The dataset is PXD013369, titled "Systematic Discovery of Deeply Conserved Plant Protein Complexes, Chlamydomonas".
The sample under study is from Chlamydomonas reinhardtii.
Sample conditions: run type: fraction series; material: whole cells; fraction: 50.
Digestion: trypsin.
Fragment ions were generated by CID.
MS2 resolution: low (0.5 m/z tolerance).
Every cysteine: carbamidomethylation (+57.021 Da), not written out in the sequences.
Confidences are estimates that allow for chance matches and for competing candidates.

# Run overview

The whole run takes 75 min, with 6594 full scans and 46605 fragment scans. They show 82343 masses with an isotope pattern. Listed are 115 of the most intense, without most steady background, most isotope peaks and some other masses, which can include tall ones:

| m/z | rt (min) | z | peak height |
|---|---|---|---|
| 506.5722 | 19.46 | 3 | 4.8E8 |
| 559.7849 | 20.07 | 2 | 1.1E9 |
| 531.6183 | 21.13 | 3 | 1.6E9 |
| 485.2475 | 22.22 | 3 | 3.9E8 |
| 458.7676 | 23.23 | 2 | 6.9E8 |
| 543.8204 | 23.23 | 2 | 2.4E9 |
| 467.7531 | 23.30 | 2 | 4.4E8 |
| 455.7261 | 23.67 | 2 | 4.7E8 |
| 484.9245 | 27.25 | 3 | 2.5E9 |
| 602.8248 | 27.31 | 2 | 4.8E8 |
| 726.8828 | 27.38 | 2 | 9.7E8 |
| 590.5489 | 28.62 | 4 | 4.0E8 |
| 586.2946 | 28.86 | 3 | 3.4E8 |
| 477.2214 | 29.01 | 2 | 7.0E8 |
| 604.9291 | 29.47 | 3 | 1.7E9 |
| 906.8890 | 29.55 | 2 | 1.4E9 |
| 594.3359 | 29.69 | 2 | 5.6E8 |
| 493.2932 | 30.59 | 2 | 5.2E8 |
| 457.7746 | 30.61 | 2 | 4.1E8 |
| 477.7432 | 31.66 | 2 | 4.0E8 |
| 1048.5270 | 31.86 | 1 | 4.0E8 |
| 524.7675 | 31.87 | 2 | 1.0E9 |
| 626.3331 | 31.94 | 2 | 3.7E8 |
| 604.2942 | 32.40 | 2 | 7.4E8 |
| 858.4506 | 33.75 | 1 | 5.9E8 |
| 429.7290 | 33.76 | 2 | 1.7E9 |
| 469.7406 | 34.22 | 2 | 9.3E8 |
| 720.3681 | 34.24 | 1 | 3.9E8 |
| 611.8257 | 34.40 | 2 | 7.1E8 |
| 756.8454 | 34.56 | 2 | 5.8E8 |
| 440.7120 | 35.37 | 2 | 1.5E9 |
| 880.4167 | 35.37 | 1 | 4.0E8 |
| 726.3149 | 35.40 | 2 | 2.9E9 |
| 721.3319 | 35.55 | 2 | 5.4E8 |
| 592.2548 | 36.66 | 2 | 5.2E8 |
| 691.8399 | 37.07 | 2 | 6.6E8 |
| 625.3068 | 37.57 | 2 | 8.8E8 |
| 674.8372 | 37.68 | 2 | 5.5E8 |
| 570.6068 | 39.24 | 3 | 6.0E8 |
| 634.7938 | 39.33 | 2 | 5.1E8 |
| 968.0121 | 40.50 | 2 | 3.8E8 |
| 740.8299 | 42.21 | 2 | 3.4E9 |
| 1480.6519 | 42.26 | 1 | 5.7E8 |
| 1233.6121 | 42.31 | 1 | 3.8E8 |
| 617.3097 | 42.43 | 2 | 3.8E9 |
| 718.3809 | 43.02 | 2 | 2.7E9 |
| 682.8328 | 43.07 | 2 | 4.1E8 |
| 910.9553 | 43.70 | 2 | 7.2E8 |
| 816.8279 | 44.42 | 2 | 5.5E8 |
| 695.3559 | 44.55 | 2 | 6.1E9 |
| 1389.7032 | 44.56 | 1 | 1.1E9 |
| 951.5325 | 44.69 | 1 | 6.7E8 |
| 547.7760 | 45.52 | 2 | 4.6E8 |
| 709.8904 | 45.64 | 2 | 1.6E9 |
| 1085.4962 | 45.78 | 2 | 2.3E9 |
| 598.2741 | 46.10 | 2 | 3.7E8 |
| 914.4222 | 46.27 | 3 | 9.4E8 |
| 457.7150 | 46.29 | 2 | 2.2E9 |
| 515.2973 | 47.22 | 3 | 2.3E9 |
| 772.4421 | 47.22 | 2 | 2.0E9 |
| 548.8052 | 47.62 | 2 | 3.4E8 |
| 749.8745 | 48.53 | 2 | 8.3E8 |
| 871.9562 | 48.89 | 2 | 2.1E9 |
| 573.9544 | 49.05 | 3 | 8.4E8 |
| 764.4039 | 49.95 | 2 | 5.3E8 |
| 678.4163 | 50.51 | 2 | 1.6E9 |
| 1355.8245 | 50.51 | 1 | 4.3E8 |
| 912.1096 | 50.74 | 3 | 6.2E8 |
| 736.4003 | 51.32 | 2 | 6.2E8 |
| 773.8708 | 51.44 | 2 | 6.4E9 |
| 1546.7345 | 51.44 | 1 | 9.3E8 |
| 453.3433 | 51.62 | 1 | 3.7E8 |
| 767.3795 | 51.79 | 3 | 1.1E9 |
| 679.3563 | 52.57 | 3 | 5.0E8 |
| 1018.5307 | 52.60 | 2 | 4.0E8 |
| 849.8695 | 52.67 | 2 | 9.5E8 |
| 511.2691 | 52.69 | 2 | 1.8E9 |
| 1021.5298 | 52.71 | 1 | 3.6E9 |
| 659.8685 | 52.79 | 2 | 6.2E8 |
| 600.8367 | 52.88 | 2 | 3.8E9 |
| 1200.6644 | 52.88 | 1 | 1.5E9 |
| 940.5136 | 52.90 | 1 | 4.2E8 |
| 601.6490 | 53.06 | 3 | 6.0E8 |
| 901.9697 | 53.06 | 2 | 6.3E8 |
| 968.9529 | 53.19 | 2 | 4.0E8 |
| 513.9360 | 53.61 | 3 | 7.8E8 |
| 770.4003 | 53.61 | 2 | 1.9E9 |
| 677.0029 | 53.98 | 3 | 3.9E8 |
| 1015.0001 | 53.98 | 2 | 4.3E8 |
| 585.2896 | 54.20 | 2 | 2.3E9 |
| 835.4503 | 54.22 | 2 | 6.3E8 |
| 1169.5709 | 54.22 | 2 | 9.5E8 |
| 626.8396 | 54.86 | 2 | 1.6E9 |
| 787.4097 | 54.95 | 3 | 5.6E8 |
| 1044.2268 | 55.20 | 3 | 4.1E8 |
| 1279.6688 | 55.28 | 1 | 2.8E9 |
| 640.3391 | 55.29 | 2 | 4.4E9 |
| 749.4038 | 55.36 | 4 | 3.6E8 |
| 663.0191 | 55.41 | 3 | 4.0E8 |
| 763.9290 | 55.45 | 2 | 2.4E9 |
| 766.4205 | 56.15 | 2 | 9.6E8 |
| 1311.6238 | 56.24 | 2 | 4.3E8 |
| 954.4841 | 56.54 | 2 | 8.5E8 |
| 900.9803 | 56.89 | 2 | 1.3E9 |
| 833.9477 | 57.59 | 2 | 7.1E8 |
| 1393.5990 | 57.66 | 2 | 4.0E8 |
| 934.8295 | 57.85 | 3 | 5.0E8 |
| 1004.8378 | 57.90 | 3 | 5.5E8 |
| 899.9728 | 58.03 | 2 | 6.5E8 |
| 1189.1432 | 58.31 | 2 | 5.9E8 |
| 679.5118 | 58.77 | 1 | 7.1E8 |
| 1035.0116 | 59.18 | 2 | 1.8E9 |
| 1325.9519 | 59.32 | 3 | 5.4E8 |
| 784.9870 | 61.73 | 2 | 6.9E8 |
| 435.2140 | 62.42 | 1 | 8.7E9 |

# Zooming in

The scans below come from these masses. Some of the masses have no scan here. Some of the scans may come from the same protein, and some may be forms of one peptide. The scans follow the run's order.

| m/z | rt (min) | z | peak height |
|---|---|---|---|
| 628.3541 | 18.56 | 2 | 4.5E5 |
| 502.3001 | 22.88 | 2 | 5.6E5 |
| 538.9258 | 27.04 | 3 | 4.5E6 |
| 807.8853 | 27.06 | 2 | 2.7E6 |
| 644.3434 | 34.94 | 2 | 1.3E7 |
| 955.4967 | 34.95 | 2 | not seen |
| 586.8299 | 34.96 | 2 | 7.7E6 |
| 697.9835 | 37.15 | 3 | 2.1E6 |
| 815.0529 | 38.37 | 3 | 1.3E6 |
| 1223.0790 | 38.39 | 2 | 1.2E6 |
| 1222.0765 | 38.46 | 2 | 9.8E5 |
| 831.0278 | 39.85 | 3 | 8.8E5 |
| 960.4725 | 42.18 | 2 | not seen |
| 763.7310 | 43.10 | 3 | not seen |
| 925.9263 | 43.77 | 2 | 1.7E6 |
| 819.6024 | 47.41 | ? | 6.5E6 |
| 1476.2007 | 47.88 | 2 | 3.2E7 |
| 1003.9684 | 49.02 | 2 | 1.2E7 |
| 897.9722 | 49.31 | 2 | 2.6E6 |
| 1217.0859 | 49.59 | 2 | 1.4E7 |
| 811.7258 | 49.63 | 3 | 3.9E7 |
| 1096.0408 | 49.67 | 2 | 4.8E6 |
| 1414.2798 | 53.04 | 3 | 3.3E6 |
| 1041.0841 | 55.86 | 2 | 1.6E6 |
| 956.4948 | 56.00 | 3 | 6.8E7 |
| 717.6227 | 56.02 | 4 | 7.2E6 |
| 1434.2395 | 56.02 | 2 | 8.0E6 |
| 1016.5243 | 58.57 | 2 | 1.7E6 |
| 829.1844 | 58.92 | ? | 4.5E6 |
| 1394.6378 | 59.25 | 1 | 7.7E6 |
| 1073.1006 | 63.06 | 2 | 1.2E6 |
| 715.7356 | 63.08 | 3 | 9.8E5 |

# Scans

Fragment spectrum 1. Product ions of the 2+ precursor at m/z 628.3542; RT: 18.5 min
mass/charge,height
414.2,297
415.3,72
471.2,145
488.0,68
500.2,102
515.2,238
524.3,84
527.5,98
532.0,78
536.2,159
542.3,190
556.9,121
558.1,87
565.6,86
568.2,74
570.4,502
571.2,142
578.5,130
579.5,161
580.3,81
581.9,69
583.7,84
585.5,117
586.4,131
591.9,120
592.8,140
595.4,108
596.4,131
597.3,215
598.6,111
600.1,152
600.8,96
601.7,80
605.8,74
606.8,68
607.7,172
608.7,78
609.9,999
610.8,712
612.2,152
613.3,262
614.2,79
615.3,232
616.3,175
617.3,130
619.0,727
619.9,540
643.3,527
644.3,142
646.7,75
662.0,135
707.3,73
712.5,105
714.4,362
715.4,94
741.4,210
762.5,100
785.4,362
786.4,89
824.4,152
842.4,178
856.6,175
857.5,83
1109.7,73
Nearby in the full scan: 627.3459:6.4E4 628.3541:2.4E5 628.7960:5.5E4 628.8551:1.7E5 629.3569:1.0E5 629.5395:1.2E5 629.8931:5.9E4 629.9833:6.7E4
Sequences that fit: {"IASQAAAGATPAVK": "99%"}
Protein: Vacuolar protein sorting-associated protein 35 (CHLRE_01g029650v5, A0A2K3E6N4)
Peak labels: 414.2 = y4, 515.2 = y5, 586.4 = y6, 643.3 = y7, 714.4 = y8, 785.4 = y9, 856.6 = y10, 471.2 = b5, 542.3 = b6, 613.3 = b7, 741.4 = b9, 842.4 = b10, 1109.7 = b13, 524.3 = b6-H2O, 824.4 = b10-H2O, 619.0 = p-H2O(2+), 415.3 = y4+i, 614.2 = b7+i, 644.3 = y7+i, 715.4 = y8+i, 786.4 = y9+i, 857.5 = y10+i

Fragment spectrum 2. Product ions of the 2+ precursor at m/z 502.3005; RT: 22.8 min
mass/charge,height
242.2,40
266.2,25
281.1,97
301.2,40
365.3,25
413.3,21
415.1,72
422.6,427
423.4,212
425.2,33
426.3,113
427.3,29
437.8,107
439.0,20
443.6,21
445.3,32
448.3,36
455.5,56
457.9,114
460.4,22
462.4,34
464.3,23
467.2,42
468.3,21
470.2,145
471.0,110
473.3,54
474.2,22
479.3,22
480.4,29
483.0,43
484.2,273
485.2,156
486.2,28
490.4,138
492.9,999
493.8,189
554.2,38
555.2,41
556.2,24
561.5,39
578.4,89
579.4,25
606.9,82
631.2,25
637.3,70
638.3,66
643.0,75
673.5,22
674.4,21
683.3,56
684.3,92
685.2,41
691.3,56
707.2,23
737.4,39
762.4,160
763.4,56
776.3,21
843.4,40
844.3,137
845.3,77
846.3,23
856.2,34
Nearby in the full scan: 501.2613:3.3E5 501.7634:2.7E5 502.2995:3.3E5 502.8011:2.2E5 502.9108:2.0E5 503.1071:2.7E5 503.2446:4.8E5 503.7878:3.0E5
Sequences that fit: {"LKAPPAPPAAA": "70%", "other": "30%"}
Protein: Vacuolar protein sorting-associated protein 35 (CHLRE_01g029650v5, A0A2K3E6N4), if the peptide is right
Peak labels: 426.3 = y5, 691.3 = y8, 762.4 = y9, 242.2 = b2, 578.4 = b6, 843.4 = b9, 422.6 = b9(2+), 457.9 = b10(2+), 490.4 = b5-NH3, 492.9 = p-H2O(2+), 427.3 = y5+i, 579.4 = b6+i, 763.4 = y9+i

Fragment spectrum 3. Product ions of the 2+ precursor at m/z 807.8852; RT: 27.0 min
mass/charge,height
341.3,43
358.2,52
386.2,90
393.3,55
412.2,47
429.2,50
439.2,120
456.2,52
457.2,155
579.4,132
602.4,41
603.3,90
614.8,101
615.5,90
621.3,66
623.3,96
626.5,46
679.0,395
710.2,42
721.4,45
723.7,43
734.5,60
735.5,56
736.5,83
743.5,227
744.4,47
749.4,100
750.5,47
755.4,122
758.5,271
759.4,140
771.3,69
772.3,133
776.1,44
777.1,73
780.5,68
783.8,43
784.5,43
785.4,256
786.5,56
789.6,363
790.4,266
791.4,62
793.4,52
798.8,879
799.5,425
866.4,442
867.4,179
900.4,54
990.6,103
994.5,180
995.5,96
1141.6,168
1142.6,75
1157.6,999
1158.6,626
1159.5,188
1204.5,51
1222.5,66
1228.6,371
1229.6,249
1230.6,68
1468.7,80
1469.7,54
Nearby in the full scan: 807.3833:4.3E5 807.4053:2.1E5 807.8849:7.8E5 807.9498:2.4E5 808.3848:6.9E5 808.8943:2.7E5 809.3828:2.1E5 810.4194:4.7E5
Sequences that fit: {"EESQFKGGETEFVK": "98%"}
Protein: Oxygen-evolving enhancer protein 1, chloroplastic (PSBO, P12853)
Peak labels: 393.3 = y3, 623.3 = y5, 866.4 = y8, 994.5 = y9, 1141.6 = y10, 679.0 = y12(2+), 743.5 = y13(2+), 621.3 = b5, 749.4 = b6, 1222.5 = b11, 456.2 = b4-H2O, 457.2 = b4-NH3, 603.3 = b5-H2O, 1204.5 = b11-H2O, 721.4 = a6, 798.8 = p-H2O(2+), 750.5 = b6+i, 867.4 = y8+i, 995.5 = y9+i, 1142.6 = y10+i

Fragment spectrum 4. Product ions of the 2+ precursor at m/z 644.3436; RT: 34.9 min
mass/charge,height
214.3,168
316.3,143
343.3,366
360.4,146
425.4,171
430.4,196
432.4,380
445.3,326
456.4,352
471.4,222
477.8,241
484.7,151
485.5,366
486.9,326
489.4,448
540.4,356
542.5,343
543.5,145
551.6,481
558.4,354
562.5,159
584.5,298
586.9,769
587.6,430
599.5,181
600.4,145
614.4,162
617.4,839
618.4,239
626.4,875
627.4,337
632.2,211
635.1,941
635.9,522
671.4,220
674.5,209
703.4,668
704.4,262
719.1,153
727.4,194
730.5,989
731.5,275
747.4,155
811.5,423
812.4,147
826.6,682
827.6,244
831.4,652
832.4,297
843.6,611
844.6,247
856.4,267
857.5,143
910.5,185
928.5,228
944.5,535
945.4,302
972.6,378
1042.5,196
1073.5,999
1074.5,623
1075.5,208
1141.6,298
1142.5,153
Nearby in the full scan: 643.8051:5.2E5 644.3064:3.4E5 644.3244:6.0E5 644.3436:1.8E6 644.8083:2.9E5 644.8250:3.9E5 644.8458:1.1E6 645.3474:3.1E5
Sequences that fit: {"DAEELLKENVK": "99%"}
Protein: Oxygen-evolving enhancer protein 1, chloroplastic (PSBO, P12853)
Peak labels: 360.4 = y3, 489.4 = y4, 617.4 = y5, 730.5 = y6, 843.6 = y7, 972.6 = y8, 486.9 = y8(2+), 551.6 = y9(2+), 586.9 = y10(2+), 316.3 = b3, 445.3 = b4, 558.4 = b5, 671.4 = b6, 928.5 = b8, 1042.5 = b9, 1141.6 = b10, 471.4 = y4-H2O, 599.5 = y5-H2O, 910.5 = b8-H2O, 635.1 = p-H2O(2+), 618.4 = y5+i, 731.5 = y6+i, 844.6 = y7+i, 1142.5 = b10+i

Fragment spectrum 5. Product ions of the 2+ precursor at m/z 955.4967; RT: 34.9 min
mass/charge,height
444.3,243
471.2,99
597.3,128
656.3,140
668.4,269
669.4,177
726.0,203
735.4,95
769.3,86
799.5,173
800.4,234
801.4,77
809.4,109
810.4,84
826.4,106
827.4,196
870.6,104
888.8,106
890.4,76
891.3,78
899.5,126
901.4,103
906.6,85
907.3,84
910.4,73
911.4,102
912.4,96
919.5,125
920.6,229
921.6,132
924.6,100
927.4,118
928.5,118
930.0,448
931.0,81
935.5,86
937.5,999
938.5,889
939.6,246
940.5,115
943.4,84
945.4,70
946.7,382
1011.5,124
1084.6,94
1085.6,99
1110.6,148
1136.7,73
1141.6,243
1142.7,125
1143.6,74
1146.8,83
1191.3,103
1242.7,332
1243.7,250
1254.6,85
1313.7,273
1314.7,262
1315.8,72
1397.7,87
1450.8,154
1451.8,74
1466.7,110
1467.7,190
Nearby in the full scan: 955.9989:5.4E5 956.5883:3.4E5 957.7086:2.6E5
Sequences that fit: {"VAAAFHATGGQVGSPDGVLR": "99%"}
Protein: SnoaL-like domain-containing protein (CHLRE_11g478100v5, A8J728)
Peak labels: 444.3 = y4, 656.3 = y6, 800.4 = y8, 899.5 = y9, 1084.6 = y11, 1141.6 = y12, 1242.7 = y13, 1313.7 = y14, 1450.8 = y15, 726.0 = y15(2+), 799.5 = y16(2+), 870.6 = y18(2+), 597.3 = b6, 668.4 = b7, 769.3 = b8, 826.4 = b9, 1011.5 = b11, 1110.6 = b12, 1254.6 = b14, 1466.7 = b16, 946.7 = p-H2O(2+), 801.4 = y8+i, 1142.7 = y12+i, 1243.7 = y13+i, 1314.7 = y14+i, 1451.8 = y15+i

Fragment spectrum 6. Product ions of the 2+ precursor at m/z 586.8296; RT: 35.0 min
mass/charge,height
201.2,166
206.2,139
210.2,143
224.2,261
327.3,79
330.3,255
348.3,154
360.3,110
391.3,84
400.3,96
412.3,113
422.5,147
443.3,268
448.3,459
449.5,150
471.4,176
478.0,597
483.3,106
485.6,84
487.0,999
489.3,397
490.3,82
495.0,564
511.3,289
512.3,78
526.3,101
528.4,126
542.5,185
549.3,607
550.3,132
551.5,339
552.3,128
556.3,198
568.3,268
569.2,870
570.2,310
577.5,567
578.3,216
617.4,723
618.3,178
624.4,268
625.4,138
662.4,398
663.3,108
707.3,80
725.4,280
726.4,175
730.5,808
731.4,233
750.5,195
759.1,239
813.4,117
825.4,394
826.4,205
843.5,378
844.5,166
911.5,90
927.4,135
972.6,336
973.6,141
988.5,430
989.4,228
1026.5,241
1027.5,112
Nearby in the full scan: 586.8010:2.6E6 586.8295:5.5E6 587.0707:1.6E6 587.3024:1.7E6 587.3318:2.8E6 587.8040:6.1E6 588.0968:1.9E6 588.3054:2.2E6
Against scan 4, this peptide measures about 115.03 Da lighter. The two peak together, so the shorter may have broken off the longer in the ion source. The peaks in common include scan 4's y3, y4, y5, y6, y7, y8, y8(2+) and y9(2+). Moved by the same mass: scan 4's b3 to 201.2 (b2 here), b4 to 330.3 (b3 here), b5 to 443.3 (b4 here), b6 to 556.3 (b5 here), b8 to 813.4 (b7 here).
Sequences that fit: {"AEELLKENVK": "99%"}
Protein: Oxygen-evolving enhancer protein 1, chloroplastic (PSBO, P12853)
Peak labels: 360.3 = y3, 489.3 = y4, 617.4 = y5, 730.5 = y6, 843.5 = y7, 422.5 = y7(2+), 972.6 = y8, 487.0 = y8(2+), 551.5 = y9(2+), 201.2 = b2, 330.3 = b3, 443.3 = b4, 556.3 = b5, 813.4 = b7, 927.4 = b8, 1026.5 = b9, 528.4 = a5, 577.5 = p-H2O(2+), 490.3 = y4+i, 618.3 = y5+i, 731.4 = y6+i, 844.5 = y7+i, 973.6 = y8+i, 1027.5 = b9+i

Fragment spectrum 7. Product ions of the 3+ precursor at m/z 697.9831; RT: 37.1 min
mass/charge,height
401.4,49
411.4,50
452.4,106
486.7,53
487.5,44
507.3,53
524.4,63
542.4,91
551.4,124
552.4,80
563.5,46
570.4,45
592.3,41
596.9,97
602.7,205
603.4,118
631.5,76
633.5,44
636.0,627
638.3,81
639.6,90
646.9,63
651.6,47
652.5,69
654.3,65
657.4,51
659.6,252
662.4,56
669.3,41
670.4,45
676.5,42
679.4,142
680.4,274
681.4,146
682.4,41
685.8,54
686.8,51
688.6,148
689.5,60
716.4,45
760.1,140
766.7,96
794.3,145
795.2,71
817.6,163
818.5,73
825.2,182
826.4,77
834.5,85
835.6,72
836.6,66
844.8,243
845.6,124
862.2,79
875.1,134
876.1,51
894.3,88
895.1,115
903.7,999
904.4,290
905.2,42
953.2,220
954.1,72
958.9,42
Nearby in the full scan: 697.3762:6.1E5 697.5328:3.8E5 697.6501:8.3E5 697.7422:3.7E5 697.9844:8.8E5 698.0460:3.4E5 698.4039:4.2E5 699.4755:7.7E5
Sequences that fit: {"DAVGDDEKCENFPWRPR via the M+1 peak": "99%"}
Protein: Thioredoxin domain-containing protein (CHLRE_02g094100v5, A8I9L1)
Peak labels: 631.5 = y9(2+), 760.1 = y11(2+), 817.6 = y12(2+), 875.1 = y13(2+), 903.7 = y14(2+), 602.7 = y14(3+), 953.2 = y15(2+), 636.0 = y15(3+), 659.6 = y16(3+), 551.4 = y8(2+) or b10-H2O(2+)

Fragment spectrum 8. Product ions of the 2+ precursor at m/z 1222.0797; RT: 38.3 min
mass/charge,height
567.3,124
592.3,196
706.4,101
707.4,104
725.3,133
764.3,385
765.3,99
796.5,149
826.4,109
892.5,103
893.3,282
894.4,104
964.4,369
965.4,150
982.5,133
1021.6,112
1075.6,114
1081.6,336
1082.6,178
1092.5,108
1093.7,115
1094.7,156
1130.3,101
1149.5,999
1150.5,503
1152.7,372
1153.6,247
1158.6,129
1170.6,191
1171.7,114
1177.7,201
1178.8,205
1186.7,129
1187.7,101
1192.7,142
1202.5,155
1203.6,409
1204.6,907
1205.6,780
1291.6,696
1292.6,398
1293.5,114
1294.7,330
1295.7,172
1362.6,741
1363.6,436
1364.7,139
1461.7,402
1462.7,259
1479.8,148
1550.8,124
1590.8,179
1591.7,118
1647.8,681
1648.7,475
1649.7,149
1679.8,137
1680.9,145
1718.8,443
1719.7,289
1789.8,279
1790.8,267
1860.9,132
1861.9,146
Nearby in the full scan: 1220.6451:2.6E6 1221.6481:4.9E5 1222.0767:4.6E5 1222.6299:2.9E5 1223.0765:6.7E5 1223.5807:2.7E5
Sequences that fit: {"LAAAAGQAAAGEVAAAGQAEGDESGGSR": "99%"}
Protein: SnoaL-like domain-containing protein (CHLRE_11g478100v5, A8J728)
Peak labels: 592.3 = y6, 764.3 = y8, 893.3 = y9, 964.4 = y10, 1092.5 = y11, 1149.5 = y12, 1291.6 = y14, 1362.6 = y15, 1461.7 = y16, 1590.8 = y17, 1647.8 = y18, 1718.8 = y19, 1789.8 = y20, 1860.9 = y21, 1094.7 = y25(2+), 1130.3 = y26(2+), 725.3 = b9, 796.5 = b10, 982.5 = b12, 1081.6 = b13, 1152.7 = b14, 1294.7 = b16, 1479.8 = b18, 1550.8 = b19, 1679.8 = b20, 1202.5 = y13-H2O, 707.4 = b9-H2O or y7, 765.3 = y8+i, 894.4 = y9+i, 1082.6 = b13+i, 1150.5 = y12+i, 1153.6 = b14+i, 1292.6 = y14+i, 1295.7 = b16+i, 1363.6 = y15+i, 1462.7 = y16+i, 1591.7 = y17+i, 1648.7 = y18+i, 1680.9 = b20+i, 1719.7 = y19+i, 1790.8 = y20+i, 1861.9 = y21+i

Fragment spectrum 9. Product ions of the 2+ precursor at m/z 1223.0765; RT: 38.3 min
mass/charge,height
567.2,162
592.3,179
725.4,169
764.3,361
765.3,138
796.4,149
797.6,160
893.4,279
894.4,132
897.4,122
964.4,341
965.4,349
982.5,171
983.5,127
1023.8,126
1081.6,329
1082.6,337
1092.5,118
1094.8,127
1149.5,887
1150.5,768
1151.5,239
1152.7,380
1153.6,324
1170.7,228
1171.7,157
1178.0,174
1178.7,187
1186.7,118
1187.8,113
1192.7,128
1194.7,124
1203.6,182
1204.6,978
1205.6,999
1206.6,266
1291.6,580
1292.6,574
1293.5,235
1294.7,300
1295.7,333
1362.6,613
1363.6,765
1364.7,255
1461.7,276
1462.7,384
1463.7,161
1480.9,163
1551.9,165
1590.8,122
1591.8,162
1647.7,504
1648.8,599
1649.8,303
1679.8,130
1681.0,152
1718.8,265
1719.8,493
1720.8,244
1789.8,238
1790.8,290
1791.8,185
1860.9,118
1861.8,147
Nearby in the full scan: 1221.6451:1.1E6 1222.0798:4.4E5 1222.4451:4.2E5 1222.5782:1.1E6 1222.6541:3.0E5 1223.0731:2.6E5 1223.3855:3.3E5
Sequences that fit: {"LAAAAGQAAAGEVAAAGQAEGDESGGSR via the M+2 peak": "80%", "LAAAAGQAAAGEVAAAGQ(+0.98)AEGDESGGSR via the M+1 peak": "10%", "LAAAAGQ(+0.98)AAAGEVAAAGQAEGDESGGSR via the M+1 peak": "5%"}
A deamidated peptide is hard to tell from a heavier isotope of the unmodified one.
Protein: SnoaL-like domain-containing protein (CHLRE_11g478100v5, A8J728)
Peak labels, taking the likeliest candidate: 592.3 = y6, 764.3 = y8, 893.4 = y9, 964.4 = y10, 1092.5 = y11, 1149.5 = y12, 1291.6 = y14, 1362.6 = y15, 1461.7 = y16, 1590.8 = y17, 1647.7 = y18, 1718.8 = y19, 1789.8 = y20, 1860.9 = y21, 1094.8 = y25(2+), 725.4 = b9, 796.4 = b10, 982.5 = b12, 1081.6 = b13, 1152.7 = b14, 1294.7 = b16, 1679.8 = b20, 1203.6 = y13-NH3, 765.3 = y8+i, 894.4 = y9+i, 983.5 = b12+i, 1150.5 = y12+i, 1153.6 = b14+i, 1292.6 = y14+i, 1648.8 = y18+i, 1681.0 = b20+i, 1790.8 = y20+i, 1861.8 = y21+i

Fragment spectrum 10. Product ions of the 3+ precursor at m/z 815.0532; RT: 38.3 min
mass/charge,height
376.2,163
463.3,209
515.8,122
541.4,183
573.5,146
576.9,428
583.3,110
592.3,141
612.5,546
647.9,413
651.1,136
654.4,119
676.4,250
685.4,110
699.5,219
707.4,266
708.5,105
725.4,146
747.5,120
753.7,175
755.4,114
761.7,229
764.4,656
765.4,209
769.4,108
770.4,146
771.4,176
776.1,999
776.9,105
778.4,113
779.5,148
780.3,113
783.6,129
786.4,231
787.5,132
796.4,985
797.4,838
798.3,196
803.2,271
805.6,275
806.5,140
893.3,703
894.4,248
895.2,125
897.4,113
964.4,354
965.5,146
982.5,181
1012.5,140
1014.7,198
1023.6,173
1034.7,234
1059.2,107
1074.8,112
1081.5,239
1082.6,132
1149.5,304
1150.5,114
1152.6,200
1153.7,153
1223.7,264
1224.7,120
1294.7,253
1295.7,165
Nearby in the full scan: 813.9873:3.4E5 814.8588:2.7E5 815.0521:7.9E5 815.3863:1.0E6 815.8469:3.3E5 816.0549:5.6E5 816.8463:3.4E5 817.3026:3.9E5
The same neutral mass as scan 8, in a different charge state and at about the same time. Recurring here: that scan's b13, b14, b16, y6, y8, y9, y10 and y12.
Sequences that fit: {"LAAAAGQAAAGEVAAAGQAEGDESGGSR": "99%"}
Protein: SnoaL-like domain-containing protein (CHLRE_11g478100v5, A8J728)
Peak labels: 376.2 = y4, 463.3 = y5, 592.3 = y6, 707.4 = y7, 764.4 = y8, 893.3 = y9, 964.4 = y10, 1149.5 = y12, 1023.6 = y23(2+), 1059.2 = y24(2+), 583.3 = b7, 654.4 = b8, 725.4 = b9, 796.4 = b10, 982.5 = b12, 1081.5 = b13, 1152.6 = b14, 576.9 = b14(2+), 1223.7 = b15, 612.5 = b15(2+), 1294.7 = b16, 647.9 = b16(2+), 676.4 = b17(2+), 776.1 = b19(2+), 1034.7 = b24(2+), 778.4 = b10-H2O, 779.5 = b10-NH3, 708.5 = y7+i, 765.4 = y8+i, 894.4 = y9+i, 965.5 = y10+i, 1082.6 = b13+i, 1150.5 = y12+i, 1153.7 = b14+i, 1224.7 = b15+i, 1295.7 = b16+i

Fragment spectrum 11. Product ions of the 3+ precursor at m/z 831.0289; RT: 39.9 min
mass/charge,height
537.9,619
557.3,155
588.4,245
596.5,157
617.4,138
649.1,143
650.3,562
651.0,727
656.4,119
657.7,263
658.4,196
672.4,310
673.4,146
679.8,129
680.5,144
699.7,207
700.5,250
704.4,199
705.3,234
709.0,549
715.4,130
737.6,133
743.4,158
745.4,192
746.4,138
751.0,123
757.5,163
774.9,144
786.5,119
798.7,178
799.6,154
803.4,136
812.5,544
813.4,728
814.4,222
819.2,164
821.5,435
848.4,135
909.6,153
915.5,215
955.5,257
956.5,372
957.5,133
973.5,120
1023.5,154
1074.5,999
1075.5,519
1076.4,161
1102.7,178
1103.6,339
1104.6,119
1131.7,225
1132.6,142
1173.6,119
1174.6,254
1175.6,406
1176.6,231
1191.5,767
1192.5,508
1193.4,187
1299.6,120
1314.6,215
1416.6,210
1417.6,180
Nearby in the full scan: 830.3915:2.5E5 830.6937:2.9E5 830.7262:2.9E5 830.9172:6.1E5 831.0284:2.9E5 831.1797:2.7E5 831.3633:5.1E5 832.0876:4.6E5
Sequences that fit: {"DLGCDTQHYTPQPEDEGCVLR via the M+1 peak": "85%", "other": "15%"}
Protein: Uncharacterized protein (CHLRE_12g500450v5, A0A2K3D396)
Peak labels: 848.4 = y7, 1074.5 = y9, 537.9 = y9(2+), 1299.6 = y11, 650.3 = y11(2+), 1131.7 = y19(2+), 1191.5 = b10, 596.5 = b10(2+), 1416.6 = b12, 709.0 = b12(2+), 757.5 = b13(2+), 715.4 = y6-H2O, 1075.5 = y9+i, 1192.5 = b10+i, 1417.6 = b12+i

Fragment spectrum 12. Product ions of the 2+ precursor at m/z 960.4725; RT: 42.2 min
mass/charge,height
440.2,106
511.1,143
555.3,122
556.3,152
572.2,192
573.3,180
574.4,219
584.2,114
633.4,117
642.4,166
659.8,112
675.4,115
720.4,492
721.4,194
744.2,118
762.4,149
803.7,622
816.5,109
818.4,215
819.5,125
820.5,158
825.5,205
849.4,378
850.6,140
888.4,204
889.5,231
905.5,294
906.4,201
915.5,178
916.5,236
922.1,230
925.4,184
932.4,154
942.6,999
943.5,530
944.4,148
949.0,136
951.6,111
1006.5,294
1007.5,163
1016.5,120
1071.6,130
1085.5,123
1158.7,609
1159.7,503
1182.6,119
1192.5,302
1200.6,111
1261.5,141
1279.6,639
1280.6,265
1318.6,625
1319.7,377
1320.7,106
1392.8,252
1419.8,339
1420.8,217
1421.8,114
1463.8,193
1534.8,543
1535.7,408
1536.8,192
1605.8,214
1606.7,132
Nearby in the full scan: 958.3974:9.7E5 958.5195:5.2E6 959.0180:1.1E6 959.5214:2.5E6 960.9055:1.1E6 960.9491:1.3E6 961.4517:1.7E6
Sequences that fit: {"GSGIAN(+0.98)TCPVLESGTTNLK": "98%"}
Protein: Oxygen-evolving enhancer protein 1, chloroplastic (PSBO, P12853)
Peak labels: 633.4 = y6, 720.4 = y7, 849.4 = y8, 1158.7 = y11, 1318.6 = y12, 659.8 = y12(2+), 1419.8 = y13, 1534.8 = y14, 1605.8 = y15, 803.7 = y15(2+), 888.4 = y17(2+), 762.4 = b8, 1071.6 = b11, 1200.6 = b12, 584.2 = b7-H2O, 744.2 = b8-H2O, 1182.6 = b12-H2O, 574.4 = a7, 951.6 = p-H2O(2+), 721.4 = y7+i, 1159.7 = y11+i, 1319.7 = y12+i, 1420.8 = y13+i, 1535.7 = y14+i, 1606.7 = y15+i

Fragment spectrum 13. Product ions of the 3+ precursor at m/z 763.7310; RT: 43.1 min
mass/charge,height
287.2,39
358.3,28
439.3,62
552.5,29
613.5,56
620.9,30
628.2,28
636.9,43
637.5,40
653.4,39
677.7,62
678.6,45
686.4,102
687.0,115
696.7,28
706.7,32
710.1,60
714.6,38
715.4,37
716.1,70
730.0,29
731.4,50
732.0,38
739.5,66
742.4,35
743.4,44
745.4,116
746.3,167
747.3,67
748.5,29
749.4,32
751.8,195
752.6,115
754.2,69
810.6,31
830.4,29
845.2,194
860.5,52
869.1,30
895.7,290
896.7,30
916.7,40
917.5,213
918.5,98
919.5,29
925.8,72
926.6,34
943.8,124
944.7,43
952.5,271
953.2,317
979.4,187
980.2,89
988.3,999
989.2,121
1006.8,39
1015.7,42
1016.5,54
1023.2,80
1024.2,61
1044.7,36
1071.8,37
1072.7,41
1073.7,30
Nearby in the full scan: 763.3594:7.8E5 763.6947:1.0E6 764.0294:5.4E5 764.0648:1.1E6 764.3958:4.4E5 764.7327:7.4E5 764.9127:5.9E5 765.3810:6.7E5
Sequences that fit: {"GSGIANTCPVLESGTTNLKELK": "90%"}
Protein: Oxygen-evolving enhancer protein 1, chloroplastic (PSBO, P12853)
Peak labels: 845.2 = y15(2+), 895.7 = y16(2+), 952.5 = y17(2+), 988.3 = y18(2+), 1044.7 = y19(2+)

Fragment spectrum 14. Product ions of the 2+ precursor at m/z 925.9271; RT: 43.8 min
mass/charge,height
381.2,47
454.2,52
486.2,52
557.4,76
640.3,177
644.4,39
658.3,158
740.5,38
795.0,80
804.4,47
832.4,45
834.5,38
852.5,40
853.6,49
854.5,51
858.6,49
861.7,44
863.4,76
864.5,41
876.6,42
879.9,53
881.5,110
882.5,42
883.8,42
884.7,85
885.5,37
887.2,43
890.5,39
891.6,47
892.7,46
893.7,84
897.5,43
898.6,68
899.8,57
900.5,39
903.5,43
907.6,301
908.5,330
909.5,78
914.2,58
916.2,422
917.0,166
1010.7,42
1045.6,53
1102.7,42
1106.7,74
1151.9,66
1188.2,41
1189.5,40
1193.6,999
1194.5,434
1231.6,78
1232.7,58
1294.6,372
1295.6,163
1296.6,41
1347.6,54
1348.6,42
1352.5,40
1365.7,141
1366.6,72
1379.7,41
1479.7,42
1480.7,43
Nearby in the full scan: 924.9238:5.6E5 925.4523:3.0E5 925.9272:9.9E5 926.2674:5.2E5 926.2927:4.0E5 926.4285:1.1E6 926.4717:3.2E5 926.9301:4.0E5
Sequences that fit: {"AADDLATPYTNYTSGYK": "99%"}
Protein: Uncharacterized protein (CHLRE_12g500450v5, A0A2K3D396)
Peak labels: 454.2 = y4, 832.4 = y7, 1193.6 = y10, 1294.6 = y11, 1365.7 = y12, 486.2 = b5, 557.4 = b6, 658.3 = b7, 1296.6 = b12, 1347.6 = y12-H2O, 881.5 = y16-H2O(2+), 640.3 = b7-H2O, 1379.7 = b13-H2O, 1194.5 = y10+i, 1295.6 = y11+i, 1366.6 = y12+i

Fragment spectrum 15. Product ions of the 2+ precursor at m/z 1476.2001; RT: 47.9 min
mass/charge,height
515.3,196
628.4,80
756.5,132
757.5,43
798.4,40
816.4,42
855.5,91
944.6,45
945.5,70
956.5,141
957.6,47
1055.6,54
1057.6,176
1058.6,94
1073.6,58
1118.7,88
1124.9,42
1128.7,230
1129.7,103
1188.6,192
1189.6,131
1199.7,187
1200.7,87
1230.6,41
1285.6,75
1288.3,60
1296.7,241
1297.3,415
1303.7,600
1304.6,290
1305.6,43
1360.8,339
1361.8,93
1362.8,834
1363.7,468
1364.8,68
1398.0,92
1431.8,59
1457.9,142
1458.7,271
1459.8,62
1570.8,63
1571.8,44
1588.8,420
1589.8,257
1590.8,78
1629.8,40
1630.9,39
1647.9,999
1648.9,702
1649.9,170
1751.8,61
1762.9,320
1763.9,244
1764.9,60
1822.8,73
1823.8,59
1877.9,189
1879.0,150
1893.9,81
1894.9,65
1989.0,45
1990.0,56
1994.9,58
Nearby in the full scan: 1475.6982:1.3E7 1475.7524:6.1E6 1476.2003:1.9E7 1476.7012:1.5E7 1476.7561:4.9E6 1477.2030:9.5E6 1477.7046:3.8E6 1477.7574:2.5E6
Sequences that fit: {"VGSDGSAELKEDDGIDYAATTVQLPGGER via the M+1 peak": "99%"}
Protein: Oxygen-evolving enhancer protein 1, chloroplastic (PSBO, P12853)
Peak labels: 515.3 = y5, 628.4 = y6, 756.5 = y7, 855.5 = y8, 956.5 = y9, 1057.6 = y10, 1128.7 = y11, 1199.7 = y12, 1362.8 = y13, 1647.9 = y16, 1762.9 = y17, 1877.9 = y18, 1124.9 = y21(2+), 1296.7 = y25(2+), 1398.0 = y27(2+), 816.4 = b9, 944.6 = b10, 1073.6 = b11, 1188.6 = b12, 1303.7 = b13, 1360.8 = b14, 1588.8 = b16, 1751.8 = b17, 1822.8 = b18, 1893.9 = b19, 1994.9 = b20, 1629.8 = y16-H2O, 1989.0 = y19-H2O, 798.4 = b9-H2O, 1055.6 = b11-H2O, 1285.6 = b13-H2O, 1570.8 = b16-H2O, 757.5 = y7+i, 957.6 = y9+i, 1058.6 = y10+i, 1129.7 = y11+i, 1189.6 = b12+i, 1200.7 = y12+i, 1304.6 = b13+i, 1361.8 = b14+i, 1363.7 = y13+i, 1589.8 = b16+i, 1648.9 = y16+i, 1763.9 = y17+i, 1823.8 = b18+i, 1879.0 = y18+i, 1894.9 = b19+i

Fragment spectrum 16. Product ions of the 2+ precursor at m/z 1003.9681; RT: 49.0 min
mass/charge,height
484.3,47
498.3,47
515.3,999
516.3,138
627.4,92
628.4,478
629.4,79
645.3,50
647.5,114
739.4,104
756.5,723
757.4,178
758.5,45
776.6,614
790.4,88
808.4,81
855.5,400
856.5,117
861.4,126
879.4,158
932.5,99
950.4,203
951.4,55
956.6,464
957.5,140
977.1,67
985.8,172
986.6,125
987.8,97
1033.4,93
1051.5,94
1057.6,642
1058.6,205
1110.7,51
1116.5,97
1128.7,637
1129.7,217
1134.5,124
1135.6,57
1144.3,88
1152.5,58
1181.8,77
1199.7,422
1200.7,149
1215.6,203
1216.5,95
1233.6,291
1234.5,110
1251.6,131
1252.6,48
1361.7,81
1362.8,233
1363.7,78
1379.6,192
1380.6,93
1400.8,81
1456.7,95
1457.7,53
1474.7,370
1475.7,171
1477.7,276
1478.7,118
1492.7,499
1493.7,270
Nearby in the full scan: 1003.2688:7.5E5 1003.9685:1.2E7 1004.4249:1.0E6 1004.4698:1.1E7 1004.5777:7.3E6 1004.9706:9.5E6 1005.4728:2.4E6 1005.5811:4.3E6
Sequences that fit: {"EDDGIDYAATTVQLPGGER": "99%"}
Protein: Oxygen-evolving enhancer protein 1, chloroplastic (PSBO, P12853)
Peak labels: 515.3 = y5, 628.4 = y6, 756.5 = y7, 855.5 = y8, 956.6 = y9, 1057.6 = y10, 1128.7 = y11, 1199.7 = y12, 1362.8 = y13, 1477.7 = y14, 645.3 = b6, 808.4 = b7, 879.4 = b8, 950.4 = b9, 1051.5 = b10, 1152.5 = b11, 1251.6 = b12, 1379.6 = b13, 1492.7 = b14, 498.3 = y5-NH3, 1110.7 = y11-H2O, 1181.8 = y12-H2O, 627.4 = b6-H2O, 790.4 = b7-H2O, 861.4 = b8-H2O, 932.5 = b9-H2O, 1033.4 = b10-H2O, 1134.5 = b11-H2O, 1233.6 = b12-H2O, 1361.7 = b13-H2O, 1474.7 = b14-H2O, 739.4 = y7-NH3 or y14(2+), 516.3 = y5+i, 629.4 = y6+i, 757.4 = y7+i, 856.5 = y8+i, 951.4 = b9+i, 957.5 = y9+i, 1058.6 = y10+i, 1129.7 = y11+i, 1135.6 = b11-H2O+i, 1200.7 = y12+i, 1234.5 = b12-H2O+i, 1252.6 = b12+i, 1363.7 = y13+i, 1380.6 = b13+i, 1475.7 = b14-H2O+i, 1478.7 = y14+i, 1493.7 = b14+i

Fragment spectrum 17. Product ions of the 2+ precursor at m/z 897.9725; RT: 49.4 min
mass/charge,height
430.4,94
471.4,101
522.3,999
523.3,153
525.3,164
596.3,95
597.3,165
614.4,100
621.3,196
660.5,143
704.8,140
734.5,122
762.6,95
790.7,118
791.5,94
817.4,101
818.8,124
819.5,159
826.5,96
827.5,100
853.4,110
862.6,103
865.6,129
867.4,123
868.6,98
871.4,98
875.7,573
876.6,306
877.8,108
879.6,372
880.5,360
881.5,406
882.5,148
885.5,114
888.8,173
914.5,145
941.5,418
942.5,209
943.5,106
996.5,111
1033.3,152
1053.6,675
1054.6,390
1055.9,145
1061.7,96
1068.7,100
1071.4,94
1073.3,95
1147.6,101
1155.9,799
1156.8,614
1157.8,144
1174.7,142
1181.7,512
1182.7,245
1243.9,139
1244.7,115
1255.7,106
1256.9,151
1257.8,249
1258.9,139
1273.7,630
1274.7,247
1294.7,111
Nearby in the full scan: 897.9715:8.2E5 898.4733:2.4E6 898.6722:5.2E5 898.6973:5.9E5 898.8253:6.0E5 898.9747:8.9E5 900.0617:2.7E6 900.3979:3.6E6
Sequences that fit: {"GTLDNIKGDFLVPSYR": "99%"}
Protein: a variant or close relative of Oxygen-evolving enhancer protein 1, chloroplastic (PSBO, P12853)
Peak labels: 522.3 = y4, 621.3 = y5, 734.5 = y6, 881.5 = y7, 996.5 = y8, 1053.6 = y9, 1181.7 = y10, 1294.7 = y11, 762.6 = y13(2+), 614.4 = b6, 914.5 = b9, 1174.7 = b11, 1273.7 = b12, 596.3 = b6-H2O, 597.3 = b6-NH3, 1255.7 = b12-H2O, 523.3 = y4+i, 882.5 = y7+i, 1054.6 = y9+i, 1182.7 = y10+i, 1274.7 = b12+i

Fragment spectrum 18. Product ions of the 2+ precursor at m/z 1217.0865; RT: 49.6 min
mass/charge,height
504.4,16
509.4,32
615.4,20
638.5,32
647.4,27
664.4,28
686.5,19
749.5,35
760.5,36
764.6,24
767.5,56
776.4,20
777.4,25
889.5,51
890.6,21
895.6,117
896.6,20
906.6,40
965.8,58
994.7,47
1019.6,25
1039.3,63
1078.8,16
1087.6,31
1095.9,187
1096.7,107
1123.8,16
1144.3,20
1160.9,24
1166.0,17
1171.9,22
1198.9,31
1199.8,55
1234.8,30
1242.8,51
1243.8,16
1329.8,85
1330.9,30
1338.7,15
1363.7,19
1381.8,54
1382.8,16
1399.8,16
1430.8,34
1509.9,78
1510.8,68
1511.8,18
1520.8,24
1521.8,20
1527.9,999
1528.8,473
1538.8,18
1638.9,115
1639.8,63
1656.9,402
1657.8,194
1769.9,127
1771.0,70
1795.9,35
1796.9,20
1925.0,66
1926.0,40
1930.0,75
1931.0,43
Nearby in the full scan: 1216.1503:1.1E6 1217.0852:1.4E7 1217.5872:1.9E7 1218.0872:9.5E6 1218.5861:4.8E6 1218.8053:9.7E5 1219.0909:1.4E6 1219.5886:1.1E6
Sequences that fit: {"LENFCIEPTSFTVKEESQFK": "99%"}
Protein: Oxygen-evolving enhancer protein 1, chloroplastic (PSBO, P12853)
Peak labels: 509.4 = y4, 638.5 = y5, 767.5 = y6, 895.6 = y7, 994.7 = y8, 1242.8 = y10, 1329.8 = y11, 1430.8 = y12, 1527.9 = y13, 764.6 = y13(2+), 1656.9 = y14, 1769.9 = y15, 1930.0 = y16, 965.8 = y16(2+), 1039.3 = y17(2+), 1160.9 = y19(2+), 504.4 = b4, 664.4 = b5, 777.4 = b6, 906.6 = b7, 1338.7 = b11, 1538.8 = b13, 1795.9 = b15, 1925.0 = b16, 1509.9 = y13-H2O, 647.4 = b5-NH3, 760.5 = b6-NH3, 889.5 = b7-NH3, 1087.6 = b9-NH3, 1520.8 = b13-H2O, 1095.9 = y18(2+) or y9, 1638.9 = y14-H2O or a14, 890.6 = b7-NH3+i, 896.6 = y7+i, 1243.8 = y10+i, 1330.9 = y11+i, 1528.8 = y13+i, 1657.8 = y14+i, 1771.0 = y15+i, 1796.9 = b15+i, 1926.0 = b16+i, 1931.0 = y16+i

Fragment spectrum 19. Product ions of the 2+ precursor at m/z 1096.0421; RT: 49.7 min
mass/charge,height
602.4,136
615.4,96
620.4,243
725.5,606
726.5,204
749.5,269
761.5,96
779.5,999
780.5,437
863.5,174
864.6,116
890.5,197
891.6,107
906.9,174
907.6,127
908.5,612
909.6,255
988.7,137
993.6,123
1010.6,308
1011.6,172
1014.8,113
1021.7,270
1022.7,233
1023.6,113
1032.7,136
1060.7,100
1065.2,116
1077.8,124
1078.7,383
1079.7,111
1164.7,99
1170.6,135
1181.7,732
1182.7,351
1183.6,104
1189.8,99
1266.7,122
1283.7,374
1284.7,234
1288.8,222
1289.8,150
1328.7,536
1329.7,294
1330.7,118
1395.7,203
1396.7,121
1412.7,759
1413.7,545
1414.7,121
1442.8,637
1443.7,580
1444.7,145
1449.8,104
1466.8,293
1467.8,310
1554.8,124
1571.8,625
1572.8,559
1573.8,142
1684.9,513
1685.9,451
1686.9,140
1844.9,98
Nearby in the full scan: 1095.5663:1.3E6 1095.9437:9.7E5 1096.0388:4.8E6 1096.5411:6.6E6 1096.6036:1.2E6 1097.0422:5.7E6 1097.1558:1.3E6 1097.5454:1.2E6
Sequences that fit: {"AGSYKLENFCIEPTSFTVK": "99%"}
Protein: Oxygen-evolving enhancer protein 1, chloroplastic (PSBO, P12853)
Peak labels: 779.5 = y7, 908.5 = y8, 1021.7 = y9, 1181.7 = y10, 1328.7 = y11, 1442.8 = y12, 1571.8 = y13, 1684.9 = y14, 988.7 = y16(2+), 1060.7 = y18(2+), 620.4 = b6, 749.5 = b7, 863.5 = b8, 1010.6 = b9, 1170.6 = b10, 1283.7 = b11, 1412.7 = b12, 1844.9 = b16, 761.5 = y7-H2O, 890.5 = y8-H2O, 1554.8 = y13-NH3, 602.4 = b6-H2O, 993.6 = b9-NH3, 1266.7 = b11-NH3, 1395.7 = b12-NH3, 780.5 = y7+i, 864.6 = b8+i, 891.6 = y8-H2O+i, 909.6 = y8+i, 1011.6 = b9+i, 1182.7 = y10+i, 1284.7 = b11+i, 1329.7 = y11+i, 1396.7 = b12-NH3+i, 1413.7 = b12+i, 1443.7 = y12+i, 1572.8 = y13+i, 1685.9 = y14+i

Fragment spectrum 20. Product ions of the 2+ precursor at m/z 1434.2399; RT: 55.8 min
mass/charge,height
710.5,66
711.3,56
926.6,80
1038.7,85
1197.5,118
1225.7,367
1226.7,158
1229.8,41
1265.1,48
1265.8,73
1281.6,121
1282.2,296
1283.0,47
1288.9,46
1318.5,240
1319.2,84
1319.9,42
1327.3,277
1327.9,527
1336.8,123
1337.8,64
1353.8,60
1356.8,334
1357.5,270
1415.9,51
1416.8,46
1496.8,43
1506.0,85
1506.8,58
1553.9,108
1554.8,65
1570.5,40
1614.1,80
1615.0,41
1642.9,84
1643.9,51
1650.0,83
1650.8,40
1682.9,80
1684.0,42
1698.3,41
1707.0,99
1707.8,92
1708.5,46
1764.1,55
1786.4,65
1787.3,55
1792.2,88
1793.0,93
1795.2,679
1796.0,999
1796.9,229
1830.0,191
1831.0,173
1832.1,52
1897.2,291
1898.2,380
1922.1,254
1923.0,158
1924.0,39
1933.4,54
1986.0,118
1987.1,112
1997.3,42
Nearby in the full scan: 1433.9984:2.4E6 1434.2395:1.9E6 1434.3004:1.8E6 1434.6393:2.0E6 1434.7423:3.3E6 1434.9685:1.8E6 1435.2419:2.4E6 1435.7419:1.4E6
Sequences that fit: {"VDPVTGEIAGVFESIQPSDTDLGAKPPK": "90%"}
Protein: Oxygen-evolving enhancer protein 1, chloroplastic (PSBO, P12853)
Peak labels: 710.5 = y7, 926.6 = y9, 1225.7 = y12, 1353.8 = y13, 1553.9 = y15, 1682.9 = y16, 1830.0 = y17, 1986.0 = y19, 1327.3 = y26(2+), 1038.7 = b11, 1642.9 = b16, 1336.8 = y13-NH3, 1496.8 = b15-H2O, 1226.7 = y12+i, 1337.8 = y13-NH3+i, 1554.8 = y15+i, 1643.9 = b16+i, 1684.0 = y16+i, 1831.0 = y17+i, 1987.1 = y19+i

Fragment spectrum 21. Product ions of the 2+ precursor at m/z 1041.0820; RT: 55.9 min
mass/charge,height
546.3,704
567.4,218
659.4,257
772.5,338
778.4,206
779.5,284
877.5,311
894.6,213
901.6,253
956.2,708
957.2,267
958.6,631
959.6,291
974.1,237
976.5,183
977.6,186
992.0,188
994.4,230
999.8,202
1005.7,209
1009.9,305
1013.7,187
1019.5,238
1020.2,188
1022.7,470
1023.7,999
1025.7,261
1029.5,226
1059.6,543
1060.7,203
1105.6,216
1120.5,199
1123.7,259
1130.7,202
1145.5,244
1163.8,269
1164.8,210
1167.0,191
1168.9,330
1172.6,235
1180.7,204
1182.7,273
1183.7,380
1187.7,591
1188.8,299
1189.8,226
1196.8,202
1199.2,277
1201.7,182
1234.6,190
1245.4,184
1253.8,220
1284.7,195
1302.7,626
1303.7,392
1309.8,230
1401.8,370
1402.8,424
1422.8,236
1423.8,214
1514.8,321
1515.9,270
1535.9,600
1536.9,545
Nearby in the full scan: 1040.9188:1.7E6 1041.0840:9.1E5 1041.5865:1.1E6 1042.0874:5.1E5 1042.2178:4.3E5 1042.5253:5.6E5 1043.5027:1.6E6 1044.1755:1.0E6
Sequences that fit: {"GIPSLVIVDGATGELITVNGR": "99%"}
Protein: Thioredoxin domain-containing protein (CHLRE_02g094100v5, A8I9L1)
Peak labels: 546.3 = y5, 659.4 = y6, 772.5 = y7, 901.6 = y8, 958.6 = y9, 1059.6 = y10, 1130.7 = y11, 1187.7 = y12, 1302.7 = y13, 1401.8 = y14, 1514.8 = y15, 956.2 = y19(2+), 567.4 = b6, 779.5 = b8, 894.6 = b9, 1022.7 = b11, 1123.7 = b12, 1180.7 = b13, 1309.8 = b14, 1422.8 = b15, 1535.9 = b16, 1284.7 = y13-H2O, 1105.6 = b12-H2O, 959.6 = y9+i, 1060.7 = y10+i, 1188.8 = y12+i, 1303.7 = y13+i, 1423.8 = b15+i, 1515.9 = y15+i, 1536.9 = b16+i

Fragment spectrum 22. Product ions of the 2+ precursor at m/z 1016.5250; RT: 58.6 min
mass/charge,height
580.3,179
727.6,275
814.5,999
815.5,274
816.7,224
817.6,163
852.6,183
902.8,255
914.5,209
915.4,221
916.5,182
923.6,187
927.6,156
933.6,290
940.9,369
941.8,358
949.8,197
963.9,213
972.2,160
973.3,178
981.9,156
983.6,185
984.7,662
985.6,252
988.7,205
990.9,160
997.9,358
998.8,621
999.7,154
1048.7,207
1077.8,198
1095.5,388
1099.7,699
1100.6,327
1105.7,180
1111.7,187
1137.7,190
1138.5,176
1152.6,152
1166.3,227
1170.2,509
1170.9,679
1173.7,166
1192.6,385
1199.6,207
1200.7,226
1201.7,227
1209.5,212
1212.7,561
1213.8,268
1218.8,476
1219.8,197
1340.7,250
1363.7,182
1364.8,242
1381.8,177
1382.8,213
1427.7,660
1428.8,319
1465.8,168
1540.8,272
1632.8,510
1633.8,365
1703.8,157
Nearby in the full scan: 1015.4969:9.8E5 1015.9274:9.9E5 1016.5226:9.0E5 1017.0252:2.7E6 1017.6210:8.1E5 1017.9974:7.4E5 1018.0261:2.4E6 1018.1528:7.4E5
Sequences that fit: {"NLTYLSQLDGLSFELYR": "99%"}
Protein: Vacuolar protein sorting-associated protein 35 (CHLRE_01g029650v5, A0A2K3E6N4)
Peak labels: 580.3 = y4, 727.6 = y5, 814.5 = y6, 927.6 = y7, 984.7 = y8, 1099.7 = y9, 1212.7 = y10, 1340.7 = y11, 1427.7 = y12, 1540.8 = y13, 1703.8 = y14, 852.6 = y14(2+), 933.6 = b8, 1048.7 = b9, 1105.7 = b10, 1218.8 = b11, 1200.7 = b11-H2O, 1201.7 = b11-NH3, 815.5 = y6+i, 985.6 = y8+i, 1100.6 = y9+i, 1213.8 = y10+i, 1219.8 = b11+i, 1428.8 = y12+i

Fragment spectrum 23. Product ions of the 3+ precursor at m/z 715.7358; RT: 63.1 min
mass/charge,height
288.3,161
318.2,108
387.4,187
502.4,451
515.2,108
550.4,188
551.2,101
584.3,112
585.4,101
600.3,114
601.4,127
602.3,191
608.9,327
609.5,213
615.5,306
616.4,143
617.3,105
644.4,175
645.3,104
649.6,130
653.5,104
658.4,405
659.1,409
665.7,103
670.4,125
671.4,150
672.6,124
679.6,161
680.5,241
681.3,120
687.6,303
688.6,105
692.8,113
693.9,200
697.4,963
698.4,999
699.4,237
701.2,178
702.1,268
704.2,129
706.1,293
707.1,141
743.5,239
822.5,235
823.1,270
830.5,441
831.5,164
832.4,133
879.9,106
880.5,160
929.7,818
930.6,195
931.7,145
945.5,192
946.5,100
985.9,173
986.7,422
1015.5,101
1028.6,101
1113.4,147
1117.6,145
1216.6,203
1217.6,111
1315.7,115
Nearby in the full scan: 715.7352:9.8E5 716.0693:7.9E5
Sequences that fit: {"LAVFDASGAITAVVSQLDVIR": "99%"}
Protein: CBS domain-containing protein (CHLRE_02g112600v5, A0A2K3E328)
Peak labels: 288.3 = y2, 387.4 = y3, 502.4 = y4, 615.5 = y5, 743.5 = y6, 830.5 = y7, 945.5 = b10, 1117.6 = b12, 1216.6 = b13, 608.9 = b13(2+), 658.4 = b14(2+), 702.1 = b15(2+), 822.5 = b17(2+), 550.4 = y10(2+) or b12-H2O(2+), 929.7 = b19(2+) or y8, 1028.6 = b11-H2O or y9, 616.4 = y5+i, 831.5 = y7+i, 946.5 = b10+i, 1217.6 = b13+i

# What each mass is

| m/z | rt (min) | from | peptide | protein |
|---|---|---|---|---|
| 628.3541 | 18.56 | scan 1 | IASQAAAGATPAVK | Vacuolar protein sorting-associated protein 35 (A0A2K3E6N4) |
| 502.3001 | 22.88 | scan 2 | LKAPPAPPAAA (uncertain) | Vacuolar protein sorting-associated protein 35 (A0A2K3E6N4), if the peptide is right |
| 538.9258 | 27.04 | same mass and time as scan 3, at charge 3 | EESQFKGGETEFVK | PSBO |
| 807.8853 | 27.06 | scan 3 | EESQFKGGETEFVK | PSBO |
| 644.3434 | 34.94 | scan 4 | DAEELLKENVK | PSBO |
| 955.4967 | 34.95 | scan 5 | VAAAFHATGGQVGSPDGVLR | SnoaL-like domain-containing protein (A8J728) |
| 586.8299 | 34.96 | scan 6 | AEELLKENVK | PSBO |
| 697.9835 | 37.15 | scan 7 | DAVGDDEKCENFPWRPR via the M+1 peak | Thioredoxin domain-containing protein (A8I9L1) |
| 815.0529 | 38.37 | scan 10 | LAAAAGQAAAGEVAAAGQAEGDESGGSR | SnoaL-like domain-containing protein (A8J728) |
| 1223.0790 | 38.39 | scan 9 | LAAAAGQAAAGEVAAAGQAEGDESGGSR via the M+2 peak (uncertain) | SnoaL-like domain-containing protein (A8J728) |
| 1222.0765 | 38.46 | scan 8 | LAAAAGQAAAGEVAAAGQAEGDESGGSR | SnoaL-like domain-containing protein (A8J728) |
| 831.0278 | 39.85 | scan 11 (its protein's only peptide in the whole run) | DLGCDTQHYTPQPEDEGCVLR via the M+1 peak | Uncharacterized protein (A0A2K3D396) (rests on one peptide) |
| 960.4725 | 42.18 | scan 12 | GSGIAN(+0.98)TCPVLESGTTNLK | PSBO |
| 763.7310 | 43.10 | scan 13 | GSGIANTCPVLESGTTNLKELK | PSBO |
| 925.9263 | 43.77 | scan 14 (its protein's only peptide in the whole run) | AADDLATPYTNYTSGYK | Uncharacterized protein (A0A2K3D396) (rests on one peptide) |
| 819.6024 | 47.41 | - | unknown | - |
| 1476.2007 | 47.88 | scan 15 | VGSDGSAELKEDDGIDYAATTVQLPGGER via the M+1 peak | PSBO |
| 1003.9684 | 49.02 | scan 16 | EDDGIDYAATTVQLPGGER | PSBO |
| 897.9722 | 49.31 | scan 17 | GTLDNIKGDFLVPSYR | a variant or close relative of PSBO |
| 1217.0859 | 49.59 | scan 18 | LENFCIEPTSFTVKEESQFK | PSBO |
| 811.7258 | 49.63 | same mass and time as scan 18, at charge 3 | LENFCIEPTSFTVKEESQFK | PSBO |
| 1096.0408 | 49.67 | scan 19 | AGSYKLENFCIEPTSFTVK | PSBO |
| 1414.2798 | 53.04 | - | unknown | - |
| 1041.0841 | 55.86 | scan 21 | GIPSLVIVDGATGELITVNGR | Thioredoxin domain-containing protein (A8I9L1) |
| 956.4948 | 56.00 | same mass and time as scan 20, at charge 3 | VDPVTGEIAGVFESIQPSDTDLGAKPPK | PSBO |
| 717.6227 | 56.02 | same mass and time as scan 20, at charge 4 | VDPVTGEIAGVFESIQPSDTDLGAKPPK | PSBO |
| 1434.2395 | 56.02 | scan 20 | VDPVTGEIAGVFESIQPSDTDLGAKPPK | PSBO |
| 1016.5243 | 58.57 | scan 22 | NLTYLSQLDGLSFELYR | Vacuolar protein sorting-associated protein 35 (A0A2K3E6N4) |
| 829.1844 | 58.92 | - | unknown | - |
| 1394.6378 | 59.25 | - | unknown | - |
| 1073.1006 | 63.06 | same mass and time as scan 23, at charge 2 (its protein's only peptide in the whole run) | LAVFDASGAITAVVSQLDVIR | CBS domain-containing protein (A0A2K3E328) (rests on one peptide) |
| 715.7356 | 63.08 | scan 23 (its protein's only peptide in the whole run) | LAVFDASGAITAVVSQLDVIR | CBS domain-containing protein (A0A2K3E328) (rests on one peptide) |

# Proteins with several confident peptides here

- Scans 1 and 22: 2 peptides of Vacuolar protein sorting-associated protein 35 (CHLRE_01g029650v5, A0A2K3E6N4). These scans cover residues 223-239 and 904-917 of its 933 residues. Scan 2 may belong here too.
- Scans 3, 4, 6, 12, 13, 15, 16, 17, 18, 19 and 20: 11 peptides of Oxygen-evolving enhancer protein 1, chloroplastic (PSBO, P12853) or of its close relatives.
- Scans 5, 8, 9 and 10: 2 peptides of SnoaL-like domain-containing protein (CHLRE_11g478100v5, A8J728). These scans cover residues 38-57 and 110-137 of its 160 residues.
- Scans 7 and 21: 2 peptides of Thioredoxin domain-containing protein (CHLRE_02g094100v5, A8I9L1). These scans cover residues 148-185 of its 468 residues.
- Scans 11 and 14: 2 peptides of Uncharacterized protein (CHLRE_12g500450v5, A0A2K3D396). These scans cover residues 332-352 and 809-825 of its 882 residues.